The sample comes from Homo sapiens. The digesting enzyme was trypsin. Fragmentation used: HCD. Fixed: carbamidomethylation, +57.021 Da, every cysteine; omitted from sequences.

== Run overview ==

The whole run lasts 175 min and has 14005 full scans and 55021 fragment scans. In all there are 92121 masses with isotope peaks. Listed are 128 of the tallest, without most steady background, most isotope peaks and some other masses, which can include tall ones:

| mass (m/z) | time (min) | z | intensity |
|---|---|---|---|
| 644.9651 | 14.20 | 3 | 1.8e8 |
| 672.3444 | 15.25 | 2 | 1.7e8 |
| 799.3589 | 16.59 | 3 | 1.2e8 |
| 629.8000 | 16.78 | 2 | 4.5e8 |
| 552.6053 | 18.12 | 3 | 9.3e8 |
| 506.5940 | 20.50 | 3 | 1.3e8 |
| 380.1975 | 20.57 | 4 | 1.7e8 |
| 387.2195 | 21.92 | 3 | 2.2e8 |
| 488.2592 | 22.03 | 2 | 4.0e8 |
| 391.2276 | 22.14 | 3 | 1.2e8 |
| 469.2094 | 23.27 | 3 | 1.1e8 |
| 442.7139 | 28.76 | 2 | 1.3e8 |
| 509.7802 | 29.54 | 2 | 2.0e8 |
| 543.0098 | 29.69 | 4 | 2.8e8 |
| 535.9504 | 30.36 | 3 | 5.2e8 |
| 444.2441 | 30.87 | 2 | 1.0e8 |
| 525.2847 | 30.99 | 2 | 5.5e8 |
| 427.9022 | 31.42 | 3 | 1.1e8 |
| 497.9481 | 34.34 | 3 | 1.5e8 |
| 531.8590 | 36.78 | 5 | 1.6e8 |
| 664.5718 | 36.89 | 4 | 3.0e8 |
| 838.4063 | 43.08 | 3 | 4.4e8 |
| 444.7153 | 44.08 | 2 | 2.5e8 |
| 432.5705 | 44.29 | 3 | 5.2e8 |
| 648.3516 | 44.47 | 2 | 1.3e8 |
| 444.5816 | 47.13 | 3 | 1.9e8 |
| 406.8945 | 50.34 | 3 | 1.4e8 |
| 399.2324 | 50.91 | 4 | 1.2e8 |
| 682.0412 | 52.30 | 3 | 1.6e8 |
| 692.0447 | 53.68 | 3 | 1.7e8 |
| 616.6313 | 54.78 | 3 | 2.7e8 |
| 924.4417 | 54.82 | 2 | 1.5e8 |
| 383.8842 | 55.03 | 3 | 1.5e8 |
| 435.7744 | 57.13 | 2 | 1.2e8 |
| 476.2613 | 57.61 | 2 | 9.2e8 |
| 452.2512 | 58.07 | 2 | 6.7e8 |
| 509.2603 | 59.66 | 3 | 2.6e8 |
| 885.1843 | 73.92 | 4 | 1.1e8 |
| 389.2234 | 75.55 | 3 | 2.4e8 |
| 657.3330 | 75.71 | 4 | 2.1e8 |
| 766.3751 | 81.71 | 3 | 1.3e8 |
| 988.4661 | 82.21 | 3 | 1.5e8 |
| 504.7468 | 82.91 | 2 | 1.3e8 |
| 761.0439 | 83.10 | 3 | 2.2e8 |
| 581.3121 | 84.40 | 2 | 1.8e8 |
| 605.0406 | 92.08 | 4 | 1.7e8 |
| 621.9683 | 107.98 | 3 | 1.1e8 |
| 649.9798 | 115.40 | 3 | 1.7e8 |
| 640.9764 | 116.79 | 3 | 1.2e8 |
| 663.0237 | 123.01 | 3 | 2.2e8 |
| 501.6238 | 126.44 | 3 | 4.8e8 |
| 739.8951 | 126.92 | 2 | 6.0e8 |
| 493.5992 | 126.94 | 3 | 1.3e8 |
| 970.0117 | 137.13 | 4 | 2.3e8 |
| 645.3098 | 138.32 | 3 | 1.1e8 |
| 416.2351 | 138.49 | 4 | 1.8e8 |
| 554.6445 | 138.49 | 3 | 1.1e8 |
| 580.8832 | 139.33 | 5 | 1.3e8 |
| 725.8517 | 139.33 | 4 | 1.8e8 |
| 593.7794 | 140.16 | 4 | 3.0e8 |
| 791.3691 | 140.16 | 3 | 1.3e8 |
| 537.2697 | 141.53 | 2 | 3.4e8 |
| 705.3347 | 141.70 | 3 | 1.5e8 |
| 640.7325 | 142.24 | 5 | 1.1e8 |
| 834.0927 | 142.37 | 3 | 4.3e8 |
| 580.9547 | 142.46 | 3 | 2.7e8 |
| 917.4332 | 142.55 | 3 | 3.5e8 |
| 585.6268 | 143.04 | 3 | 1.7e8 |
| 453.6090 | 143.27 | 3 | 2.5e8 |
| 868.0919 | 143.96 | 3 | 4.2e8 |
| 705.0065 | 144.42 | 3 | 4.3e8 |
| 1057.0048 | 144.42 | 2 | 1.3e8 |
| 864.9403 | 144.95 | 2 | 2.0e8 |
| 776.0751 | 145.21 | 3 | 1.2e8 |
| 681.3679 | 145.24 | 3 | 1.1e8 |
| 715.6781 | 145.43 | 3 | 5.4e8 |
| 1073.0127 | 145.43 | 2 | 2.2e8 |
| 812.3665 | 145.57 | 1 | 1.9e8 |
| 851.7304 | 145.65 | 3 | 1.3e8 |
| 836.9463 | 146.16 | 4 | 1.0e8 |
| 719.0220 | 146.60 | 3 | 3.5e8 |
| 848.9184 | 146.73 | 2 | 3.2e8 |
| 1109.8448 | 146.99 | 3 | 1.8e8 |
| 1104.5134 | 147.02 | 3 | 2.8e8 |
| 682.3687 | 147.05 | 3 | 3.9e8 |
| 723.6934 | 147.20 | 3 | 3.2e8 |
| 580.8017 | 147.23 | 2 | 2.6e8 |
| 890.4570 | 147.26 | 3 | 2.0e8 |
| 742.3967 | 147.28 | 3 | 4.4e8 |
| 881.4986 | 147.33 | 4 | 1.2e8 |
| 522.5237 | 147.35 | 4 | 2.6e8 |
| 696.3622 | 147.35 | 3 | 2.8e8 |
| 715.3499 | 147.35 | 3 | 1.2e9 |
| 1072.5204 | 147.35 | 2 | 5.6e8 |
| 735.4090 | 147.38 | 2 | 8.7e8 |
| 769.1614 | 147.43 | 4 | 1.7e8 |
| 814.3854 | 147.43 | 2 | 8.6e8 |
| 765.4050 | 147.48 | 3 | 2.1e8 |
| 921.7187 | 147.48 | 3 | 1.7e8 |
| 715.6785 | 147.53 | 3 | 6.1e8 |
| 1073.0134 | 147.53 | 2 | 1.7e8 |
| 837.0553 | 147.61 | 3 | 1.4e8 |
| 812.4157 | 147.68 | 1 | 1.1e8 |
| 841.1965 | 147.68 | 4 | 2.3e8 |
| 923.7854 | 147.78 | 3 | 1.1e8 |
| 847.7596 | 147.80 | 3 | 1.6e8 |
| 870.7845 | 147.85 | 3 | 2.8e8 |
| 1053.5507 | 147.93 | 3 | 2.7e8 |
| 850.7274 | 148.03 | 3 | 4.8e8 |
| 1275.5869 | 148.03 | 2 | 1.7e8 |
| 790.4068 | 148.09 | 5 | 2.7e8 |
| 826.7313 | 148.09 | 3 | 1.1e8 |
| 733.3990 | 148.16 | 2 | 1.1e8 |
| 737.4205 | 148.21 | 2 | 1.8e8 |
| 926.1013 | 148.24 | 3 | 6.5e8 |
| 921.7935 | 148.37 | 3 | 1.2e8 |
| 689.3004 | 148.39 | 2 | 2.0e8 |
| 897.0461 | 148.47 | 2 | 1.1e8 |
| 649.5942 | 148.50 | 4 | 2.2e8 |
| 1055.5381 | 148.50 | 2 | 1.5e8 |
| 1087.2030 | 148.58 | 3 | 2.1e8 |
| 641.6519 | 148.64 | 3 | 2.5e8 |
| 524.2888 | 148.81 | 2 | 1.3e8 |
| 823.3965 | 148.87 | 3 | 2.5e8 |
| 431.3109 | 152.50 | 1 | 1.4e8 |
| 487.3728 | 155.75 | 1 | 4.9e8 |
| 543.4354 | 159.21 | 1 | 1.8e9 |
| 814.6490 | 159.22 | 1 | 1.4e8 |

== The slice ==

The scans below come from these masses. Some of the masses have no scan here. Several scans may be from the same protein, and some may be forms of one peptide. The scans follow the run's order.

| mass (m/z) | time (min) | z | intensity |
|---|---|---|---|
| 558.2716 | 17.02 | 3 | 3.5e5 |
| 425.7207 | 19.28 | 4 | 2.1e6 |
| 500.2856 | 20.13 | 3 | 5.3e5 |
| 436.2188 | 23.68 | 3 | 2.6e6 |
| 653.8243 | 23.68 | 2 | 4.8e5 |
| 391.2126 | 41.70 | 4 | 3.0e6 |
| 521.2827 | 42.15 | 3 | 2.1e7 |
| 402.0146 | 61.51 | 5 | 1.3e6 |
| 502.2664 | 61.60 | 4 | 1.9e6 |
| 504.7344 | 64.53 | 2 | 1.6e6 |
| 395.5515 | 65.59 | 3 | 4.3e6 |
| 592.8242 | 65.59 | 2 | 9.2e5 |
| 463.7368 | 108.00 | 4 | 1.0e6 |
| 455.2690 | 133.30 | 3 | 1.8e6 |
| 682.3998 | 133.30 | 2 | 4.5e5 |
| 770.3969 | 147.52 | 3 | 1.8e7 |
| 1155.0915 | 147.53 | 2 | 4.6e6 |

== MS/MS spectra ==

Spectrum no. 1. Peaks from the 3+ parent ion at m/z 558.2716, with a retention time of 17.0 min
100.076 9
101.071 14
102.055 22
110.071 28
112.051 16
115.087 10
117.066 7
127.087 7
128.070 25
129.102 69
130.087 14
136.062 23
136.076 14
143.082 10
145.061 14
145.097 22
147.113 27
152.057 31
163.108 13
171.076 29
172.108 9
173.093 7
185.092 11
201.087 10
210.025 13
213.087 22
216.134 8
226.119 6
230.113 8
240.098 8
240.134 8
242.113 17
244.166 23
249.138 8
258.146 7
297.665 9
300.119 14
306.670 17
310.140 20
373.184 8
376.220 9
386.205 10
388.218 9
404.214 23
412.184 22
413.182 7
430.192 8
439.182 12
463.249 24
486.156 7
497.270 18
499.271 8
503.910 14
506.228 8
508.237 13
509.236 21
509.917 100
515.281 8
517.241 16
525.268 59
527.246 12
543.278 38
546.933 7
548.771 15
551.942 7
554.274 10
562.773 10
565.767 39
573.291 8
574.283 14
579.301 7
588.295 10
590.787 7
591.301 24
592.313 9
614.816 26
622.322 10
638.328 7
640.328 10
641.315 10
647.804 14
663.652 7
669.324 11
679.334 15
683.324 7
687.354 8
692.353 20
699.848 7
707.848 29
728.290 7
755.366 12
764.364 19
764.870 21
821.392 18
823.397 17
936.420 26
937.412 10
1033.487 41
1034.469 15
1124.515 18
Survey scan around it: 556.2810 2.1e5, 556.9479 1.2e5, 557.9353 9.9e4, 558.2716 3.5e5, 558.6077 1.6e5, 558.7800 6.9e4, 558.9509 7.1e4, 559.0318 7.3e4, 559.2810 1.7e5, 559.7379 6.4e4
Candidate: EGKDIPPDETQSTQK 99%
Interpreted peaks:
- imm. Q, 101.071
- a1, 102.055
- y1-H2O, 129.102
- y1-NH3, 130.087
- y1, 147.113
- y2-NH3, 258.146
- int. PPD, 310.140
- y3, 376.220
- b4-H2O, 412.184
- b4, 430.192
- int. PPDE, 439.182
- y4, 463.249
- y9-H2O^2, 508.237
- a5, 515.281
- y9^2, 517.241
- b5-H2O, 525.268
- b5, 543.278
- y10^2, 565.767
- y5-H2O, 573.291
- y5-NH3, 574.283
- y5, 591.301
- y11^2, 622.322
- b6, 640.328
- y6, 692.353
- y7, 821.392
- y8, 936.420
- y9, 1033.487

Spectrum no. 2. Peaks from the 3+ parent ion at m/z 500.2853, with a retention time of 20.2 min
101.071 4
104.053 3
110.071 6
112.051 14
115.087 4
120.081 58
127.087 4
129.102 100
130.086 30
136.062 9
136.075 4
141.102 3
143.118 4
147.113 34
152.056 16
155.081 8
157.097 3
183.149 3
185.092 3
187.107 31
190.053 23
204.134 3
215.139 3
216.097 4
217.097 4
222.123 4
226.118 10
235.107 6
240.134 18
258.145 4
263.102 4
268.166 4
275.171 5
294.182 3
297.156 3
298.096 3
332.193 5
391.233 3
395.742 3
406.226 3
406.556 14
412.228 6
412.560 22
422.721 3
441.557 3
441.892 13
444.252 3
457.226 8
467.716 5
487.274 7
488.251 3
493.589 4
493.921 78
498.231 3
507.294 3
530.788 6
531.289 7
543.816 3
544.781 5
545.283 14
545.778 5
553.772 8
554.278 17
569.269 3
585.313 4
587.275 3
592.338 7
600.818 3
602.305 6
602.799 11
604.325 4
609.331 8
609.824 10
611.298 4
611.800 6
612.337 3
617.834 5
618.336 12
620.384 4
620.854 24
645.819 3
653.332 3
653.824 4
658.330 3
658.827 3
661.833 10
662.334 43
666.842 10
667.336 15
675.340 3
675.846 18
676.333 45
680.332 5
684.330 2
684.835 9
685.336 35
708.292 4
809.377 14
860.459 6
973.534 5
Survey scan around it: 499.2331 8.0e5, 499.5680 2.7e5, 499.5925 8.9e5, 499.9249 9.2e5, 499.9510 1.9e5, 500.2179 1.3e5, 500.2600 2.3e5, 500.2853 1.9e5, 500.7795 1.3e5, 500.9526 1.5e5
Candidate: EKGPILTQREAQK isolated at M+1 90%
Interpreted peaks:
- imm. Q, 101.071
- y1-H2O, 129.102
- y1-NH3, 130.086
- y1, 147.113
- b2-H2O, 240.134
- b2, 258.145
- y2, 275.171
- b3-H2O, 297.156
- y8^2, 487.274
- b5-H2O, 507.294
- y9^2, 543.816
- y10^2, 592.338
- b11^2, 612.337
- y11^2, 620.854
- y7, 860.459
- y8, 973.534

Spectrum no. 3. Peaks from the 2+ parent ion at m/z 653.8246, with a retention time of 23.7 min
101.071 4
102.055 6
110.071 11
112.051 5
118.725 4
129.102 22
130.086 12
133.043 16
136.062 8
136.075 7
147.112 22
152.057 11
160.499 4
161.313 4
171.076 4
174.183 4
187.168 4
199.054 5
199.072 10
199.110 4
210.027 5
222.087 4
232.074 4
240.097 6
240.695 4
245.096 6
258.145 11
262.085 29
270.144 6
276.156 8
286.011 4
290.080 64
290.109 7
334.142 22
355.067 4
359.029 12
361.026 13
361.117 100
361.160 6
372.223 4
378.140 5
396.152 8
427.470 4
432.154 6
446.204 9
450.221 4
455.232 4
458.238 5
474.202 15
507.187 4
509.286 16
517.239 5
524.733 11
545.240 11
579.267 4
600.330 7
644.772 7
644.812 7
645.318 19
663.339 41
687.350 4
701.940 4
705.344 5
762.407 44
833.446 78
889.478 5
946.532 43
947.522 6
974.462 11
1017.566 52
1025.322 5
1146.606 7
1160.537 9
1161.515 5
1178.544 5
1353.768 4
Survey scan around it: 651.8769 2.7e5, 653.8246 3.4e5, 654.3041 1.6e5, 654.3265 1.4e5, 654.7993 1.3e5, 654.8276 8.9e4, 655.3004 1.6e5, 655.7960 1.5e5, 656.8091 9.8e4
Candidate: CEALAVGRSSEK 99%
Interpreted peaks:
- imm. E, 102.055
- y1-H2O, 129.102
- y1-NH3, 130.086
- a1, 133.043
- y1, 147.112
- y2-H2O, 258.145
- a2, 262.085
- y2, 276.156
- b2, 290.080
- b3, 361.117
- a4, 446.204
- y4, 450.221
- b4, 474.202
- y10^2, 509.286
- b5, 545.240
- prec-H2O^2, 644.812
- prec-NH3^2, 645.318
- y6, 663.339
- y7, 762.407
- y8, 833.446
- y9, 946.532
- y10, 1017.566
- y11, 1146.606
- b11, 1160.537

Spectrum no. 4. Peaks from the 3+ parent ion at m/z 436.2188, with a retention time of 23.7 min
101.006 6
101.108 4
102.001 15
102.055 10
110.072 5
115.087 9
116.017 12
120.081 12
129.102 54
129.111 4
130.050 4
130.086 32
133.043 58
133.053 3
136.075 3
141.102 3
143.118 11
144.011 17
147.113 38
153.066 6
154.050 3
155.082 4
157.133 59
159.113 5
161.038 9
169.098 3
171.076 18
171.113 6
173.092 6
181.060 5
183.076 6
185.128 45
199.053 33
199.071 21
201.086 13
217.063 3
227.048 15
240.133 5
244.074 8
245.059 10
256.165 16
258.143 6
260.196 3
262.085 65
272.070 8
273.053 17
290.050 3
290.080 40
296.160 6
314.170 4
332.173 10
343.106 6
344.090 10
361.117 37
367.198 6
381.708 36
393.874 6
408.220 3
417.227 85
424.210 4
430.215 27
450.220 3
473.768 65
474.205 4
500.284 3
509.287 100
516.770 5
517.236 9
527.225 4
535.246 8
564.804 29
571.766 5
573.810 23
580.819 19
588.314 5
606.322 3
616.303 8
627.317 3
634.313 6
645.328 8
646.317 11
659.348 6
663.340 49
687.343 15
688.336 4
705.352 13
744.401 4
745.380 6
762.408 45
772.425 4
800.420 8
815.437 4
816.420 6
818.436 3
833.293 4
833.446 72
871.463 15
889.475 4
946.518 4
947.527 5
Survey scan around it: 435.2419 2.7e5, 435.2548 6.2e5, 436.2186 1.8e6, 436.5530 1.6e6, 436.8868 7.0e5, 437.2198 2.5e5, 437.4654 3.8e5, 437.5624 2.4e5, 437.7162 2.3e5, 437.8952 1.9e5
The same neutral mass as scan 3, at another charge and at about the same time. Shared peaks include scan 3's b3, b4, y1, y4, y6, y7, y8 and y10^2.
Candidate: CEALAVGRSSEK 99%
Interpreted peaks:
- imm. K, 101.108
- imm. E, 102.055
- y1-H2O, 129.102
- y1-NH3, 130.086
- a1, 133.043
- int. AV-CO, 143.118
- y1, 147.113
- int. AL-CO, 157.133
- int. AV, 171.113
- y3-H2O^2, 173.092
- int. EA-H2O, 183.076
- int. AL, 185.128
- int. EA, 201.086
- int. ALA, 256.165
- y2-H2O, 258.143
- a2, 262.085
- b2-H2O, 272.070
- b2, 290.080
- int. EAL-H2O, 296.160
- int. EAL, 314.170
- y6^2, 332.173
- b3-H2O, 343.106
- b3, 361.117
- y7^2, 381.708
- y8-H2O^2, 408.220
- y8^2, 417.227
- prec-H2O^3, 430.215
- y4, 450.220
- y9^2, 473.768
- b4, 474.205
- y10-H2O^2, 500.284
- y10^2, 509.287
- b5-H2O, 527.225
- y11-H2O^2, 564.804
- b11-H2O^2, 571.766
- y11^2, 573.810
- y5-H2O, 588.314
- y5, 606.322
- y6-H2O, 645.328
- y6-NH3, 646.317
- y6, 663.340
- y7-H2O, 744.401
- y7-NH3, 745.380
- y7, 762.408
- y8-H2O, 815.437
- y8-NH3, 816.420
- y8, 833.446

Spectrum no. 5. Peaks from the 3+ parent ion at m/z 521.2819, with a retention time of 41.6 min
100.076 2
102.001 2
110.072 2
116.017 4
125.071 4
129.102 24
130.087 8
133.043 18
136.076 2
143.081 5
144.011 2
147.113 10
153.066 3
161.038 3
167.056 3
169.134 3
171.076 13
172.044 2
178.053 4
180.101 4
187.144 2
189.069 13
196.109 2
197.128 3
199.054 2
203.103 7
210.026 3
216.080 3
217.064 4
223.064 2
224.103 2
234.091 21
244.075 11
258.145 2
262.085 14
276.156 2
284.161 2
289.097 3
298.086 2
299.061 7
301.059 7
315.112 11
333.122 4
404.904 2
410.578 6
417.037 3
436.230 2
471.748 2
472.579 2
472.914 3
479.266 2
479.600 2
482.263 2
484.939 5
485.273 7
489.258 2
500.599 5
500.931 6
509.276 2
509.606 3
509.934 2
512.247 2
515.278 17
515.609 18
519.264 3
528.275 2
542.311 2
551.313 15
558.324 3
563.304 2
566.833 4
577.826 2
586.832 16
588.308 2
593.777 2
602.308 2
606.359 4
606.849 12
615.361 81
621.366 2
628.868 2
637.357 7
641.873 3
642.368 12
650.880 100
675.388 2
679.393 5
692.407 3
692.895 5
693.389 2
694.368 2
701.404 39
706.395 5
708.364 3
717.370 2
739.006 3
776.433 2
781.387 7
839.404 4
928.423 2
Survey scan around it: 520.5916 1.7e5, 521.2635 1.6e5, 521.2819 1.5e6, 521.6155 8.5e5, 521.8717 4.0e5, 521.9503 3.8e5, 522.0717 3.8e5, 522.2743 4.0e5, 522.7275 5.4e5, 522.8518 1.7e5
Candidate: CTAPTRVTCRLVK 99%
Interpreted peaks:
- y1-H2O, 129.102
- y1-NH3, 130.087
- a1, 133.043
- y1, 147.113
- a2, 234.091
- b2-H2O, 244.075
- b2, 262.085
- b3-H2O, 315.112
- b3, 333.122
- y10^3, 410.578
- prec-H2O^3, 515.278
- prec-NH3^3, 515.609
- y9-NH3^2, 558.324
- y9^2, 566.833
- b10-NH3^2, 593.777
- y10-H2O^2, 606.359
- y10-NH3^2, 606.849
- y10^2, 615.361
- y11-H2O^2, 641.873
- y11-NH3^2, 642.368
- y11^2, 650.880
- y12-NH3^2, 692.895
- y12^2, 701.404
- b12^2, 708.364

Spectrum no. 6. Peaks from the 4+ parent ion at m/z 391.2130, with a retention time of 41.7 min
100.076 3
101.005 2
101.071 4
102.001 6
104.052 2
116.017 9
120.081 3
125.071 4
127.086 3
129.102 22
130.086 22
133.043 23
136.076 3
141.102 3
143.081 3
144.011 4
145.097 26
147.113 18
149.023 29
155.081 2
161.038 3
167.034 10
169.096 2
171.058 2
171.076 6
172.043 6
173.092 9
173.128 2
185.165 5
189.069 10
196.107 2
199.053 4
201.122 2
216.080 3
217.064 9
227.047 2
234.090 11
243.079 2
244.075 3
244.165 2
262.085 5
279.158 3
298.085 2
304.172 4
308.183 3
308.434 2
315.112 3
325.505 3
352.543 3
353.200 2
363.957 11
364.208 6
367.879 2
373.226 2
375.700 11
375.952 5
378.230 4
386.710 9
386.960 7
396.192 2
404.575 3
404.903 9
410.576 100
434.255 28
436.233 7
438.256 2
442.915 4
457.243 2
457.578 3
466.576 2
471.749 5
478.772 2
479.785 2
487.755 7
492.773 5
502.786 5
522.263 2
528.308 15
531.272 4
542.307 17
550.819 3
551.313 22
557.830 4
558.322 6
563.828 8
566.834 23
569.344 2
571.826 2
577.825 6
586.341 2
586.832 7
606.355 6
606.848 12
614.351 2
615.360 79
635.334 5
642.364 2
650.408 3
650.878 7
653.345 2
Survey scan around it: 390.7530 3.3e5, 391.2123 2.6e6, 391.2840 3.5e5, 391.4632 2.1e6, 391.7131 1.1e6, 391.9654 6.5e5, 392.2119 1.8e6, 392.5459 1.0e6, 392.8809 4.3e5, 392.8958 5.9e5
Same neutral mass as scan 5, in a different charge state and at about the same time. Shared peaks include scan 5's b2, y1, y9^2, y10^2, y10^3 and y11^2.
Candidate: CTAPTRVTCRLVK 90%
Interpreted peaks:
- y1-H2O, 129.102
- y1-NH3, 130.086
- a1, 133.043
- int. AP-CO, 141.102
- int. TA-CO, 145.097
- y1, 147.113
- int. TA-H2O, 155.081
- int. AP, 169.096
- int. TA, 173.092
- int. VT-CO, 173.128
- int. VT, 201.122
- a2, 234.090
- b2-H2O, 244.075
- b2, 262.085
- y10^4, 308.183
- y10^4 iso1, 308.434
- b3-H2O, 315.112
- prec-H2O^4, 386.710
- prec-NH3^4, 386.960
- y10^3, 410.576
- y11^3, 434.255
- y7^2, 438.256
- int. TCRL, 531.272
- y9-H2O^2, 557.830
- y9-NH3^2, 558.322
- y9^2, 566.834
- y10-H2O^2, 606.355
- y10-NH3^2, 606.848
- y10^2, 615.360
- y11-NH3^2, 642.364
- y11^2, 650.878

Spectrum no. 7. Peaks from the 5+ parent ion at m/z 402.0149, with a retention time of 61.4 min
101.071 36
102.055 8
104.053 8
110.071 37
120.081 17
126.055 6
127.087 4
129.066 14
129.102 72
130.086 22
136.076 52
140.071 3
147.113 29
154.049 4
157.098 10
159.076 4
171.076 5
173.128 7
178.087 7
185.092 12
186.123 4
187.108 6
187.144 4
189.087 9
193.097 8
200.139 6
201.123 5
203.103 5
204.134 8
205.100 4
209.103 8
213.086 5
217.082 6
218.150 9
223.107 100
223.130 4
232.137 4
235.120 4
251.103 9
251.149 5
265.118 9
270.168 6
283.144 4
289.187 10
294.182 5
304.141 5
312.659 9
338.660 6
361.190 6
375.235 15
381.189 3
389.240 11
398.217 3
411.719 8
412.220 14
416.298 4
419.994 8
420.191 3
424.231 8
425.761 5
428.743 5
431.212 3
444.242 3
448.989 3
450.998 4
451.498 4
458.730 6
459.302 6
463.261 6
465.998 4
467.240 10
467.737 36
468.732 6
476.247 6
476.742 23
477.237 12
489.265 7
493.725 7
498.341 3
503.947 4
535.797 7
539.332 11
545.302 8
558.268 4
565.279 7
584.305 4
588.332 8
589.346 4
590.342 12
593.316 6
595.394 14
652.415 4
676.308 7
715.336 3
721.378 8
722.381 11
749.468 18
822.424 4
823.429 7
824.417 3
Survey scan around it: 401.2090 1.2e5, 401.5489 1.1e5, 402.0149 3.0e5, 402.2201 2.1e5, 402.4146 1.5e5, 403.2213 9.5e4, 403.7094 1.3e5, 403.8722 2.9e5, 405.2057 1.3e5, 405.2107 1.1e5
Candidate: GASPHATAKN(deam)GYTPLHIAAK 95%
Interpreted peaks:
- a2, 101.071
- imm. H, 110.071
- b2, 129.066
- y1-H2O, 129.102
- y1-NH3, 130.086
- imm. Y, 136.076
- y1, 147.113
- y2-H2O, 200.139
- y2-NH3, 201.123
- y2, 218.150
- y5^2, 270.168
- y3, 289.187
- y7^2, 375.235
- int. HATA, 381.189
- y8^2, 425.761
- b10^2, 468.732
- y10^2, 535.797
- y5, 539.332
- y11-H2O^2, 584.305
- y11^2, 593.316
- y6, 652.415
- y7, 749.468

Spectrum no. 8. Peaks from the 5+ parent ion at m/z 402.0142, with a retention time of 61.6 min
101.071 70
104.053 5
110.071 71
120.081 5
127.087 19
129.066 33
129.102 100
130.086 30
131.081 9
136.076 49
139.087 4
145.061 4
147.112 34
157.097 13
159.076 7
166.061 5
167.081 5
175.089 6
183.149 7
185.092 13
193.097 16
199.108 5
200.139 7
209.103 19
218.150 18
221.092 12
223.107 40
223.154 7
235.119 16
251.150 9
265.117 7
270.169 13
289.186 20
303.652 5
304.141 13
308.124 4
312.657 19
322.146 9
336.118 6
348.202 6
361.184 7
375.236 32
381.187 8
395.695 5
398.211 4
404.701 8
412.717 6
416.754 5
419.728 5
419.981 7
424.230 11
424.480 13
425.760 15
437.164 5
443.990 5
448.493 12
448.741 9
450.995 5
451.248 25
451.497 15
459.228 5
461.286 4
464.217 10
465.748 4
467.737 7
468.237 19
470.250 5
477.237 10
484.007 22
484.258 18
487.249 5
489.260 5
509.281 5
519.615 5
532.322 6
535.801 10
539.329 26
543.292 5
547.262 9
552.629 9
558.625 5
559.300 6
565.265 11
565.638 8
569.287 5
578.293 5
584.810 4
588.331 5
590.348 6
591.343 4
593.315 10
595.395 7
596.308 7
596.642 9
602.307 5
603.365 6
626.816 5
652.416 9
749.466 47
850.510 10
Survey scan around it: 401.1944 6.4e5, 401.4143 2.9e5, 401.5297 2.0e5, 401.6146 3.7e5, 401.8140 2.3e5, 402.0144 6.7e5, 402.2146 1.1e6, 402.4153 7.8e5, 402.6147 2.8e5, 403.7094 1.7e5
Same precursor as scan 7 and at about the same time. Shared peaks include that scan's y5, y5^2, y6, y7, y7^2, y8^2, y10^2 and y11^2.
Candidate: GASPHATAKN(deam)GYTPLHIAAK 90%
Interpreted peaks:
- a2, 101.071
- imm. H, 110.071
- b2, 129.066
- y1-H2O, 129.102
- y1-NH3, 130.086
- imm. Y, 136.076
- y1, 147.112
- y2-H2O, 200.139
- y2, 218.150
- y5^2, 270.169
- y3, 289.186
- int. N(deam)GY, 336.118
- int. PLH, 348.202
- y7^2, 375.236
- int. HATA, 381.187
- y8-H2O^2, 416.754
- y8^2, 425.760
- int. N(deam)GYT, 437.164
- int. PLHI, 461.286
- y15^3, 519.615
- int. PLHIA, 532.322
- y10^2, 535.801
- y5, 539.329
- y11^2, 593.315
- y6, 652.416
- y7, 749.466
- y8, 850.510

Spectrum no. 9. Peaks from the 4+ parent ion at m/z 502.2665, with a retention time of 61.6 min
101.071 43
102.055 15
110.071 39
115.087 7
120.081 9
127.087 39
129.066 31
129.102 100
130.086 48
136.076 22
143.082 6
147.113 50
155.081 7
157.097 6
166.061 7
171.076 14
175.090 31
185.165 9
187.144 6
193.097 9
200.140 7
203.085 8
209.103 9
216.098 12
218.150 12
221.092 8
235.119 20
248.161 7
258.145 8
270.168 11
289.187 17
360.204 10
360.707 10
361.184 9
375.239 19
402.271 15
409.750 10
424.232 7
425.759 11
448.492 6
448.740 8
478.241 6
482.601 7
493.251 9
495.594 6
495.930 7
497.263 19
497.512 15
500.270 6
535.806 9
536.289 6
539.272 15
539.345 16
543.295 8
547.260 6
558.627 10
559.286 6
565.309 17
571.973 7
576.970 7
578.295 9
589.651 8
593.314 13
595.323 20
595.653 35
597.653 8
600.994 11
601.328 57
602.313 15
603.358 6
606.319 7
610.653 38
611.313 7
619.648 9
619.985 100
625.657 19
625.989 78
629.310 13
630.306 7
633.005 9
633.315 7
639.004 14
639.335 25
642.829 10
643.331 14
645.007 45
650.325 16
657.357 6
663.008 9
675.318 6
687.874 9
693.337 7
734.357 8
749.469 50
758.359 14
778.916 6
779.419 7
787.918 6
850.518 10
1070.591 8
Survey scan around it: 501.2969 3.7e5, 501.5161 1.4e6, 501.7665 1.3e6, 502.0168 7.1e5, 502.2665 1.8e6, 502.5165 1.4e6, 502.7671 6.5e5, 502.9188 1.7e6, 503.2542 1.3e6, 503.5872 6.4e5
The same neutral mass as scan 7, at another charge and at about the same time. Shared peaks include scan 7's y2, y3, y5^2, y7, y7^2, y8^2, y10^2 and y11^2.
Candidate: GASPHATAKN(deam)GYTPLHIAAK 98%
Interpreted peaks:
- a2, 101.071
- imm. H, 110.071
- b2, 129.066
- y1-H2O, 129.102
- y1-NH3, 130.086
- imm. Y, 136.076
- y1, 147.113
- y2-H2O, 200.140
- b3, 216.098
- y2, 218.150
- y5^2, 270.168
- y3, 289.187
- y7^2, 375.239
- y4, 402.271
- y8^2, 425.759
- y17^4, 448.492
- y17^4 iso1, 448.740
- int. PHATA, 478.241
- y10^2, 535.806
- y16^3, 565.309
- y11^2, 593.314
- y17^3, 597.653
- int. PLHIAA, 603.358
- y12^2, 657.357
- b8-H2O, 675.318
- b8, 693.337
- b15^2, 734.357
- y7, 749.469
- y15^2, 778.916
- y15^2 iso1, 779.419
- y8, 850.518
- y10, 1070.591

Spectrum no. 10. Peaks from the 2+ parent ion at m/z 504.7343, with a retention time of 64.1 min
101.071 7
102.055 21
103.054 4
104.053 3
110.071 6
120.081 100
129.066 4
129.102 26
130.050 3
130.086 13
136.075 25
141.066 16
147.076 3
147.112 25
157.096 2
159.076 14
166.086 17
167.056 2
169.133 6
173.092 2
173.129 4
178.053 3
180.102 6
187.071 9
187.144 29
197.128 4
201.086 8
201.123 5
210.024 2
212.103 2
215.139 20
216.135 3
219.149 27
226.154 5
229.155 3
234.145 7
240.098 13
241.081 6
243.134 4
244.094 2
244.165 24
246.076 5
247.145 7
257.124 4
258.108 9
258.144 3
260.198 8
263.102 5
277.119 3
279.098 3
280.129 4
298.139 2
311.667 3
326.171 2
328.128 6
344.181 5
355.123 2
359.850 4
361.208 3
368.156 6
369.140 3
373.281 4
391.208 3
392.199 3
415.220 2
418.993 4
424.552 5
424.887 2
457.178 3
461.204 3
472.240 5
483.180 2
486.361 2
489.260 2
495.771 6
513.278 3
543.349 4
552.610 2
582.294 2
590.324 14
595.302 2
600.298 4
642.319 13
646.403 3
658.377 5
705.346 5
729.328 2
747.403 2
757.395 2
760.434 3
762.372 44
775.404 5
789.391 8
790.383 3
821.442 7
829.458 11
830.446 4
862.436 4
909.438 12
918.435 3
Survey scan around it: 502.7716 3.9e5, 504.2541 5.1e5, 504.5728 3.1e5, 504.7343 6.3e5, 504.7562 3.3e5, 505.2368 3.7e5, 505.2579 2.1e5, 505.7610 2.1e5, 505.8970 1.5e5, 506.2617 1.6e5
Candidate: TLEQQENF 80%; none of these 20%
Interpreted peaks:
- imm. Q, 101.071
- imm. E, 102.055
- imm. F, 120.081
- y1, 166.086
- a2, 187.144
- b2-H2O, 197.128
- b2, 215.139
- y2-NH3, 263.102
- y2, 280.129
- b3-H2O, 326.171
- b3, 344.181
- b4, 472.240
- b5, 600.298

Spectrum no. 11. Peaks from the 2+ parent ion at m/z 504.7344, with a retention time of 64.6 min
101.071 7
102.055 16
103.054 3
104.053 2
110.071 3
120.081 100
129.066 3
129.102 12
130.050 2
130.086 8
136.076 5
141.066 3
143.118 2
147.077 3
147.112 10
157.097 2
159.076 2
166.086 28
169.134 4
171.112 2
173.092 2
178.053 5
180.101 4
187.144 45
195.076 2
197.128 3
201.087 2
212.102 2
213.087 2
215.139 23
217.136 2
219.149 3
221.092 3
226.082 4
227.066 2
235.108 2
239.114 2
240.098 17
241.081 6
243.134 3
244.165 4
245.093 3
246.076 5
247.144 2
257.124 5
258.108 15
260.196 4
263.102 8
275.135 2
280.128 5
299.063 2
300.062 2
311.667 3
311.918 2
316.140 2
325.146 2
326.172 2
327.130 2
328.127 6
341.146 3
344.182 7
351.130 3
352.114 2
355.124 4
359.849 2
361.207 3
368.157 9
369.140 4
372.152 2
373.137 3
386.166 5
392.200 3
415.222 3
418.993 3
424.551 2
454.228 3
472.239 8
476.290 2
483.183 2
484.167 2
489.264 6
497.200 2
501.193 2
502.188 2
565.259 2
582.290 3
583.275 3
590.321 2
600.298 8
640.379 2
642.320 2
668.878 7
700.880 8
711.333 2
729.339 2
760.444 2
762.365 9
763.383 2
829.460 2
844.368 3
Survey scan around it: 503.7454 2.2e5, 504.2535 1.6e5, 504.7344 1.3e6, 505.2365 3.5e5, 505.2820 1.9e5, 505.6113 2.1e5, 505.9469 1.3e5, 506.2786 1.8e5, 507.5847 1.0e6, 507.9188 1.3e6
Candidate: TLEQQENF 99%
Interpreted peaks:
- imm. Q, 101.071
- imm. E, 102.055
- imm. F, 120.081
- y1, 166.086
- a2, 187.144
- b2-H2O, 197.128
- b2, 215.139
- int. EQ-H2O, 240.098
- int. LE, 243.134
- int. QQ, 257.124
- int. EQ, 258.108
- y2-NH3, 263.102
- y2, 280.128
- b3-H2O, 326.172
- b3, 344.182
- int. EQQ-H2O, 368.157
- int. QEN, 372.152
- int. EQQ, 386.166
- b4-H2O, 454.228
- b4, 472.239
- b5-H2O, 582.290
- b5-NH3, 583.275
- b5, 600.298
- b6-H2O, 711.333
- b6, 729.339

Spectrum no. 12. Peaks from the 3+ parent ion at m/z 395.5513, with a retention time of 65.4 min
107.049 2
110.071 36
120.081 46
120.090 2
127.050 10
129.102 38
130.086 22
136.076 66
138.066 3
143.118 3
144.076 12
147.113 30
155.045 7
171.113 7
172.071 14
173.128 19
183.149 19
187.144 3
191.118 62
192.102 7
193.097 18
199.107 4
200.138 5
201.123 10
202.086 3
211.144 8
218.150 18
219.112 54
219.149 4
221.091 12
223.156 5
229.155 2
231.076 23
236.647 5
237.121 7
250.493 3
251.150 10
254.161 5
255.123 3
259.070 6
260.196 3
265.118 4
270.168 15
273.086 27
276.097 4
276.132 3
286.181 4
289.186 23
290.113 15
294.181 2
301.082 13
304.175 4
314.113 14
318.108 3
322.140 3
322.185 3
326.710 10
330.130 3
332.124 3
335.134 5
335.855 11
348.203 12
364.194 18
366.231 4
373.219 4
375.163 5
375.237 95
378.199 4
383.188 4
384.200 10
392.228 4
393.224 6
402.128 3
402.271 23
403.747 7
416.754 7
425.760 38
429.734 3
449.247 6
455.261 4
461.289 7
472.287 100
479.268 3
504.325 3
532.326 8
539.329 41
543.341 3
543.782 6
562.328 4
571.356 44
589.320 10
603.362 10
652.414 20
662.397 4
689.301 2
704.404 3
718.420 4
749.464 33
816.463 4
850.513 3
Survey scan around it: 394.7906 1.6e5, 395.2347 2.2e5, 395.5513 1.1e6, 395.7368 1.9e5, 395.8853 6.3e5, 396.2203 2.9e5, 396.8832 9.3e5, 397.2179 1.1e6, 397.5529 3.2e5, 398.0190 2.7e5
Compared with scan 8, this peptide measures about 821.40 Da lighter. Recurring here: scan 8's y3, y5, y5^2, y6, y7, y7^2, y8 and y8^2.
Candidate: NGYTPLHIAAK 99%
Interpreted peaks:
- imm. H, 110.071
- y1-H2O, 129.102
- y1-NH3, 130.086
- imm. Y, 136.076
- a2, 144.076
- y1, 147.113
- b2-NH3, 155.045
- b2, 172.071
- y2-H2O, 200.138
- y2-NH3, 201.123
- y2, 218.150
- y5^2, 270.168
- y3, 289.186
- b3-NH3, 318.108
- int. GYT, 322.140
- int. HIA, 322.185
- y6^2, 326.710
- b3, 335.134
- int. PLH, 348.203
- y7^2, 375.237
- b7-H2O^2, 383.188
- int. HIAA, 393.224
- y4, 402.271
- y8-H2O^2, 416.754
- y8^2, 425.760
- int. TPLH, 449.247
- int. PLHI, 461.289
- int. PLHIA, 532.326
- y5, 539.329
- int. PLHIAA, 603.362
- y6, 652.414
- y7, 749.464
- y8, 850.513

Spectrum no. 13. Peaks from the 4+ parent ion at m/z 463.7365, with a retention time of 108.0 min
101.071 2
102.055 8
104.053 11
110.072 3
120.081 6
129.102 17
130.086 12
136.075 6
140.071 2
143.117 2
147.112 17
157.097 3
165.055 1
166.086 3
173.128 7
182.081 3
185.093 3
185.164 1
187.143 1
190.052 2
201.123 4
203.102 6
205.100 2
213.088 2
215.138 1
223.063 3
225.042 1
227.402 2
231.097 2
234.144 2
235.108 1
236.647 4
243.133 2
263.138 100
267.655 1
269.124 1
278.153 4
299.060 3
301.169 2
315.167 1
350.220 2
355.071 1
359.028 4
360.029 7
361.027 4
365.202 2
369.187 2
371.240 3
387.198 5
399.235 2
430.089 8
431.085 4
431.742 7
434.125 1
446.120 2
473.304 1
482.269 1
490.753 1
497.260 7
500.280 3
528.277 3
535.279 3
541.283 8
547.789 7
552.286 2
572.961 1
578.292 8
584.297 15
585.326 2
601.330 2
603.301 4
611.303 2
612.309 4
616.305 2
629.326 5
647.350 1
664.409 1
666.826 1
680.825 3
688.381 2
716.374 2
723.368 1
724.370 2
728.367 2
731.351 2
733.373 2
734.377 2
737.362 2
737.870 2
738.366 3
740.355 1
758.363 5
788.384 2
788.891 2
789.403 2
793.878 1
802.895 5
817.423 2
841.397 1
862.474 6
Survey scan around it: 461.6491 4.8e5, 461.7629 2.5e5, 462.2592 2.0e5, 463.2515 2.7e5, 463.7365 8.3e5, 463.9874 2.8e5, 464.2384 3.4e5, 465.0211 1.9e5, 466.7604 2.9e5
Candidate: TERIEETMSVRELMK 99%
Interpreted peaks:
- imm. E, 102.055
- imm. M, 104.053
- y1-H2O, 129.102
- y1-NH3, 130.086
- y1, 147.112
- a2, 203.102
- b2-H2O, 213.088
- b2, 231.097
- y2, 278.153
- b5^2, 315.167
- b3-H2O, 369.187
- b3, 387.198
- int. ERI, 399.235
- y7^2, 431.742
- b4-H2O, 482.269
- y8^2, 497.260
- b4, 500.280
- int. ERIE, 528.277
- y13^3, 541.283
- y9^2, 547.789
- y14^3, 584.297
- a5, 601.330
- y10-H2O^2, 603.301
- y10^2, 612.309
- b5, 629.326
- b11^2, 666.826
- y12-H2O^2, 724.370
- b12^2, 731.351
- y12^2, 733.373
- b6-H2O, 740.355
- b6, 758.363
- b7-H2O, 841.397
- y7, 862.474

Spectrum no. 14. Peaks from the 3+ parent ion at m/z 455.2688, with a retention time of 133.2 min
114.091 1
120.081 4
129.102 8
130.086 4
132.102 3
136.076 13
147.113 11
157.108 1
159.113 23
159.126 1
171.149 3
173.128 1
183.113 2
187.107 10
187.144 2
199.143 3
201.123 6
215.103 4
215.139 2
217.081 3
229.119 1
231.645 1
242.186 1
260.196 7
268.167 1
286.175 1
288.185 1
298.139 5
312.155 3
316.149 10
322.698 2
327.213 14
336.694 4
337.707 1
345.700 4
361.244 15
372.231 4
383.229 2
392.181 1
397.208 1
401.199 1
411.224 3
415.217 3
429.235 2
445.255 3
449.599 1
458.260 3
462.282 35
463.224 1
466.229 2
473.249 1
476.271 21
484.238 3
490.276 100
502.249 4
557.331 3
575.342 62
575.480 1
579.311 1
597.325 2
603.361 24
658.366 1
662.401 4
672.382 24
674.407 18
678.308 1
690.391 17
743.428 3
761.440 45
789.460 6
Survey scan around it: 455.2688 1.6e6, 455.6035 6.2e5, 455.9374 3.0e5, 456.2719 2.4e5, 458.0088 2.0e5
Candidate: RLGYISVVDTLK 99%
Interpreted peaks:
- y1-H2O, 129.102
- y1-NH3, 130.086
- imm. Y, 136.076
- y1, 147.113
- int. SV-CO, 159.113
- int. VV-CO, 171.149
- int. IS-CO, 173.128
- int. IS-H2O, 183.113
- int. SV, 187.107
- int. TL-CO, 187.144
- int. VV, 199.143
- int. IS, 201.123
- int. VD, 215.103
- int. TL, 215.139
- int. DT, 217.081
- y2-H2O, 242.186
- y2, 260.196
- int. SVV-H2O, 268.167
- int. SVV, 286.175
- int. VDT-H2O, 298.139
- int. VDT, 316.149
- b3, 327.213
- b6-H2O^2, 336.694
- y6^2, 337.707
- b6^2, 345.700
- y3, 361.244
- int. SVVD, 401.199
- int. VVDT, 415.217
- int. VDTL, 429.235
- y4-H2O, 458.260
- a4, 462.282
- b4-NH3, 473.249
- y4, 476.271
- b4, 490.276
- y5-H2O, 557.331
- y5, 575.342
- b5, 603.361
- a6, 662.401
- b6-H2O, 672.382
- y6, 674.407
- b6, 690.391
- y7-H2O, 743.428
- y7, 761.440
- b7, 789.460

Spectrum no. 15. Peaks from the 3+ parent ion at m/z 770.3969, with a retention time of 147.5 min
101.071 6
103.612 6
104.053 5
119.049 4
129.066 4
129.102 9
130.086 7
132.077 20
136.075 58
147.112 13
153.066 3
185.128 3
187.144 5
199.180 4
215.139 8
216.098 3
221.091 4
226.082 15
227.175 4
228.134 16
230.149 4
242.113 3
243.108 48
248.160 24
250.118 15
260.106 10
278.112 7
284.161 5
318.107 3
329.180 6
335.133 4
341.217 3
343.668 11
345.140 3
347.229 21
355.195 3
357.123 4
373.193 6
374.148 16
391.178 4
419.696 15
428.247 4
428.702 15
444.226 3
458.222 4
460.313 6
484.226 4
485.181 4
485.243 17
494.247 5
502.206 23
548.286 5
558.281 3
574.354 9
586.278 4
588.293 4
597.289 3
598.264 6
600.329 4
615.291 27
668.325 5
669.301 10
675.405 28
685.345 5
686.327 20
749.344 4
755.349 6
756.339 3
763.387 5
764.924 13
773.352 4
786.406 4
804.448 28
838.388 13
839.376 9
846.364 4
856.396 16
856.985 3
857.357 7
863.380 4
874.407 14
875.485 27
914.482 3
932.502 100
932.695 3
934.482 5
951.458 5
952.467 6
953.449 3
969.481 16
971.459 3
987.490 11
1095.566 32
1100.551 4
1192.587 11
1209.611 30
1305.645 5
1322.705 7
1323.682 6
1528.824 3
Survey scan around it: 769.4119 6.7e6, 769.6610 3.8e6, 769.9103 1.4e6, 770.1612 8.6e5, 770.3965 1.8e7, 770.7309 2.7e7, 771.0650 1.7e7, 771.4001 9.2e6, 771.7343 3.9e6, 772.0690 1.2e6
Candidate: NQMQIASTLLNYGAETNIVTK 99%
Interpreted peaks:
- imm. Q, 101.071
- imm. M, 104.053
- int. GA, 129.066
- y1-H2O, 129.102
- y1-NH3, 130.086
- imm. Y, 136.075
- y1, 147.112
- int. IA, 185.128
- int. TL-CO, 187.144
- int. LL-CO, 199.180
- int. TL, 215.139
- int. TN, 216.098
- int. YG, 221.091
- b2-NH3, 226.082
- int. LL, 227.175
- int. LN, 228.134
- y2-H2O, 230.149
- b2, 243.108
- y2, 248.160
- int. NY-CO, 250.118
- int. QM, 260.106
- int. NY, 278.112
- int. TNI, 329.180
- int. NYG, 335.133
- int. LLN, 341.217
- int. ETN, 345.140
- y3, 347.229
- b3-NH3, 357.123
- int. MQI, 373.193
- b3, 374.148
- int. TNIV, 428.247
- int. MQIA, 444.226
- int. ETNI, 458.222
- y4, 460.313
- b4-NH3, 485.181
- b4, 502.206
- y10^2, 548.286
- y5, 574.354
- b5-NH3, 598.264
- b5, 615.291
- b6-NH3, 669.301
- y6, 675.405
- b6, 686.327
- b7-H2O, 755.349
- b7-NH3, 756.339
- b7, 773.352
- y7, 804.448
- b8-H2O, 856.396
- b8, 874.407
- y8, 875.485
- y9, 932.502
- b9-H2O, 969.481
- b9, 987.490
- y10, 1095.566
- y11-NH3, 1192.587
- y11, 1209.611

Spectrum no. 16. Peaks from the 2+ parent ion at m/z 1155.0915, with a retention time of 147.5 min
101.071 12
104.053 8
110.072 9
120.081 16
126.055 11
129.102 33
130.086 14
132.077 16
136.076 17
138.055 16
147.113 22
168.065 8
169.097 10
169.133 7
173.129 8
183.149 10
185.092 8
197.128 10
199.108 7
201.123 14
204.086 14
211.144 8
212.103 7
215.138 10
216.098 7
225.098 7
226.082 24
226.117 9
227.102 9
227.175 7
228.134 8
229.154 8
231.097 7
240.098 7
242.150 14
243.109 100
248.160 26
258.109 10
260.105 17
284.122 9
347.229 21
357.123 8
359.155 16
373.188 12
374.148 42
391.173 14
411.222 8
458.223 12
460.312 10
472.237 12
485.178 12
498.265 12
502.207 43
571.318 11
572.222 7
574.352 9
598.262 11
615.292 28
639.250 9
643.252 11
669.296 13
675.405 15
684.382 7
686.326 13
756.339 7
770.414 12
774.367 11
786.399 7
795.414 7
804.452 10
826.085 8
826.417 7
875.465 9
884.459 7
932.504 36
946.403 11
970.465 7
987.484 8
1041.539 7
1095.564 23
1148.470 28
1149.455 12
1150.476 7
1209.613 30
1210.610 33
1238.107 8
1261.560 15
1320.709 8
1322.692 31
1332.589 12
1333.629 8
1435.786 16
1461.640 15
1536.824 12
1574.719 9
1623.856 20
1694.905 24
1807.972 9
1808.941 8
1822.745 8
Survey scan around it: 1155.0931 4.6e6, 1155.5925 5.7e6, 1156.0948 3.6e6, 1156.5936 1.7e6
The same neutral mass as scan 15, at another charge and at about the same time. The peaks in common include that scan's y3, y4, y5, y6, y7, y9, y10 and y11.
Candidate: NQMQIASTLLNYGAETNIVTK 99%
Interpreted peaks:
- imm. Q, 101.071
- imm. M, 104.053
- y1-H2O, 129.102
- y1-NH3, 130.086
- imm. Y, 136.076
- y1, 147.113
- int. VT-CO, 173.129
- int. TL-H2O, 197.128
- int. VT, 201.123
- int. TL, 215.138
- int. TN, 216.098
- b2-H2O, 225.098
- b2-NH3, 226.082
- int. LL, 227.175
- int. LN, 228.134
- int. ET, 231.097
- int. GAE-H2O, 240.098
- int. QI, 242.150
- b2, 243.109
- y2, 248.160
- int. GAE, 258.109
- int. QM, 260.105
- y3, 347.229
- b3-NH3, 357.123
- int. GAET, 359.155
- int. MQI, 373.188
- b3, 374.148
- int. ETNI, 458.223
- y4, 460.312
- b4-NH3, 485.178
- b4, 502.207
- y5, 574.352
- b5-NH3, 598.262
- b5, 615.292
- b6-NH3, 669.296
- y6, 675.405
- b6, 686.326
- b7-NH3, 756.339
- y7, 804.452
- y9, 932.504
- b9-NH3, 970.465
- b9, 987.484
- y10, 1095.564
- y11, 1209.613
- y11 iso1, 1210.610
- y12, 1322.692
- y13, 1435.786
- y14, 1536.824
- y15, 1623.856
- y16, 1694.905
- y17, 1807.972

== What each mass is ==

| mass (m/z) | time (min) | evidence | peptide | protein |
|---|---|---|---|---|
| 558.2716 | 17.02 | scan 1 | EGKDIPPDETQSTQK | ANK2 |
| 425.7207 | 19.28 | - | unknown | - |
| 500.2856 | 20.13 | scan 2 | EKGPILTQREAQK isolated at M+1 | ANK2 |
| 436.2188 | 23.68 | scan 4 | CEALAVGRSSEK | ANK2 |
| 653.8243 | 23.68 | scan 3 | CEALAVGRSSEK | ANK2 |
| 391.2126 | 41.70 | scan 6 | CTAPTRVTCRLVK | ANK2 |
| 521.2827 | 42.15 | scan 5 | CTAPTRVTCRLVK | ANK2 |
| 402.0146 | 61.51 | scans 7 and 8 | GASPHATAKN(deam)GYTPLHIAAK | ANK2 |
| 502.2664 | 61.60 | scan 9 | GASPHATAKN(deam)GYTPLHIAAK | ANK2 |
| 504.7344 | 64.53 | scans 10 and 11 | TLEQQENF | ANK2 (or a close relative) |
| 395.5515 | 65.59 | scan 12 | NGYTPLHIAAK | ANK2 (or a close relative) |
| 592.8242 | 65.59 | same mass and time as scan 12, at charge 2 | NGYTPLHIAAK | ANK2 (or a close relative) |
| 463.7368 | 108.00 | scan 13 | TERIEETMSVRELMK | ANK2 |
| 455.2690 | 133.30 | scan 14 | RLGYISVVDTLK | ANK2 (or a close relative) |
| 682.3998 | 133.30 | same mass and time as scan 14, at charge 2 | RLGYISVVDTLK | ANK2 (or a close relative) |
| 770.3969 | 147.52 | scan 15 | NQMQIASTLLNYGAETNIVTK | ANK2 |
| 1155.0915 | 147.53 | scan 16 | NQMQIASTLLNYGAETNIVTK | ANK2 |

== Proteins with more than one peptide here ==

- Scans 1, 2, 3, 4, 5, 6, 7, 8, 9, 11, 12, 13, 14, 15 and 16: 10 peptides of Ankyrin-2 (ANK2, Q01484). These scans cover residues 619-638, 640-660, 803-814, 998-1010, 1357-1364, 1666-1692, 1981-1995 and 2032-2044 of its 3957 residues. 3 of the peptides could also come from a close relative. Scan 10 may belong here too.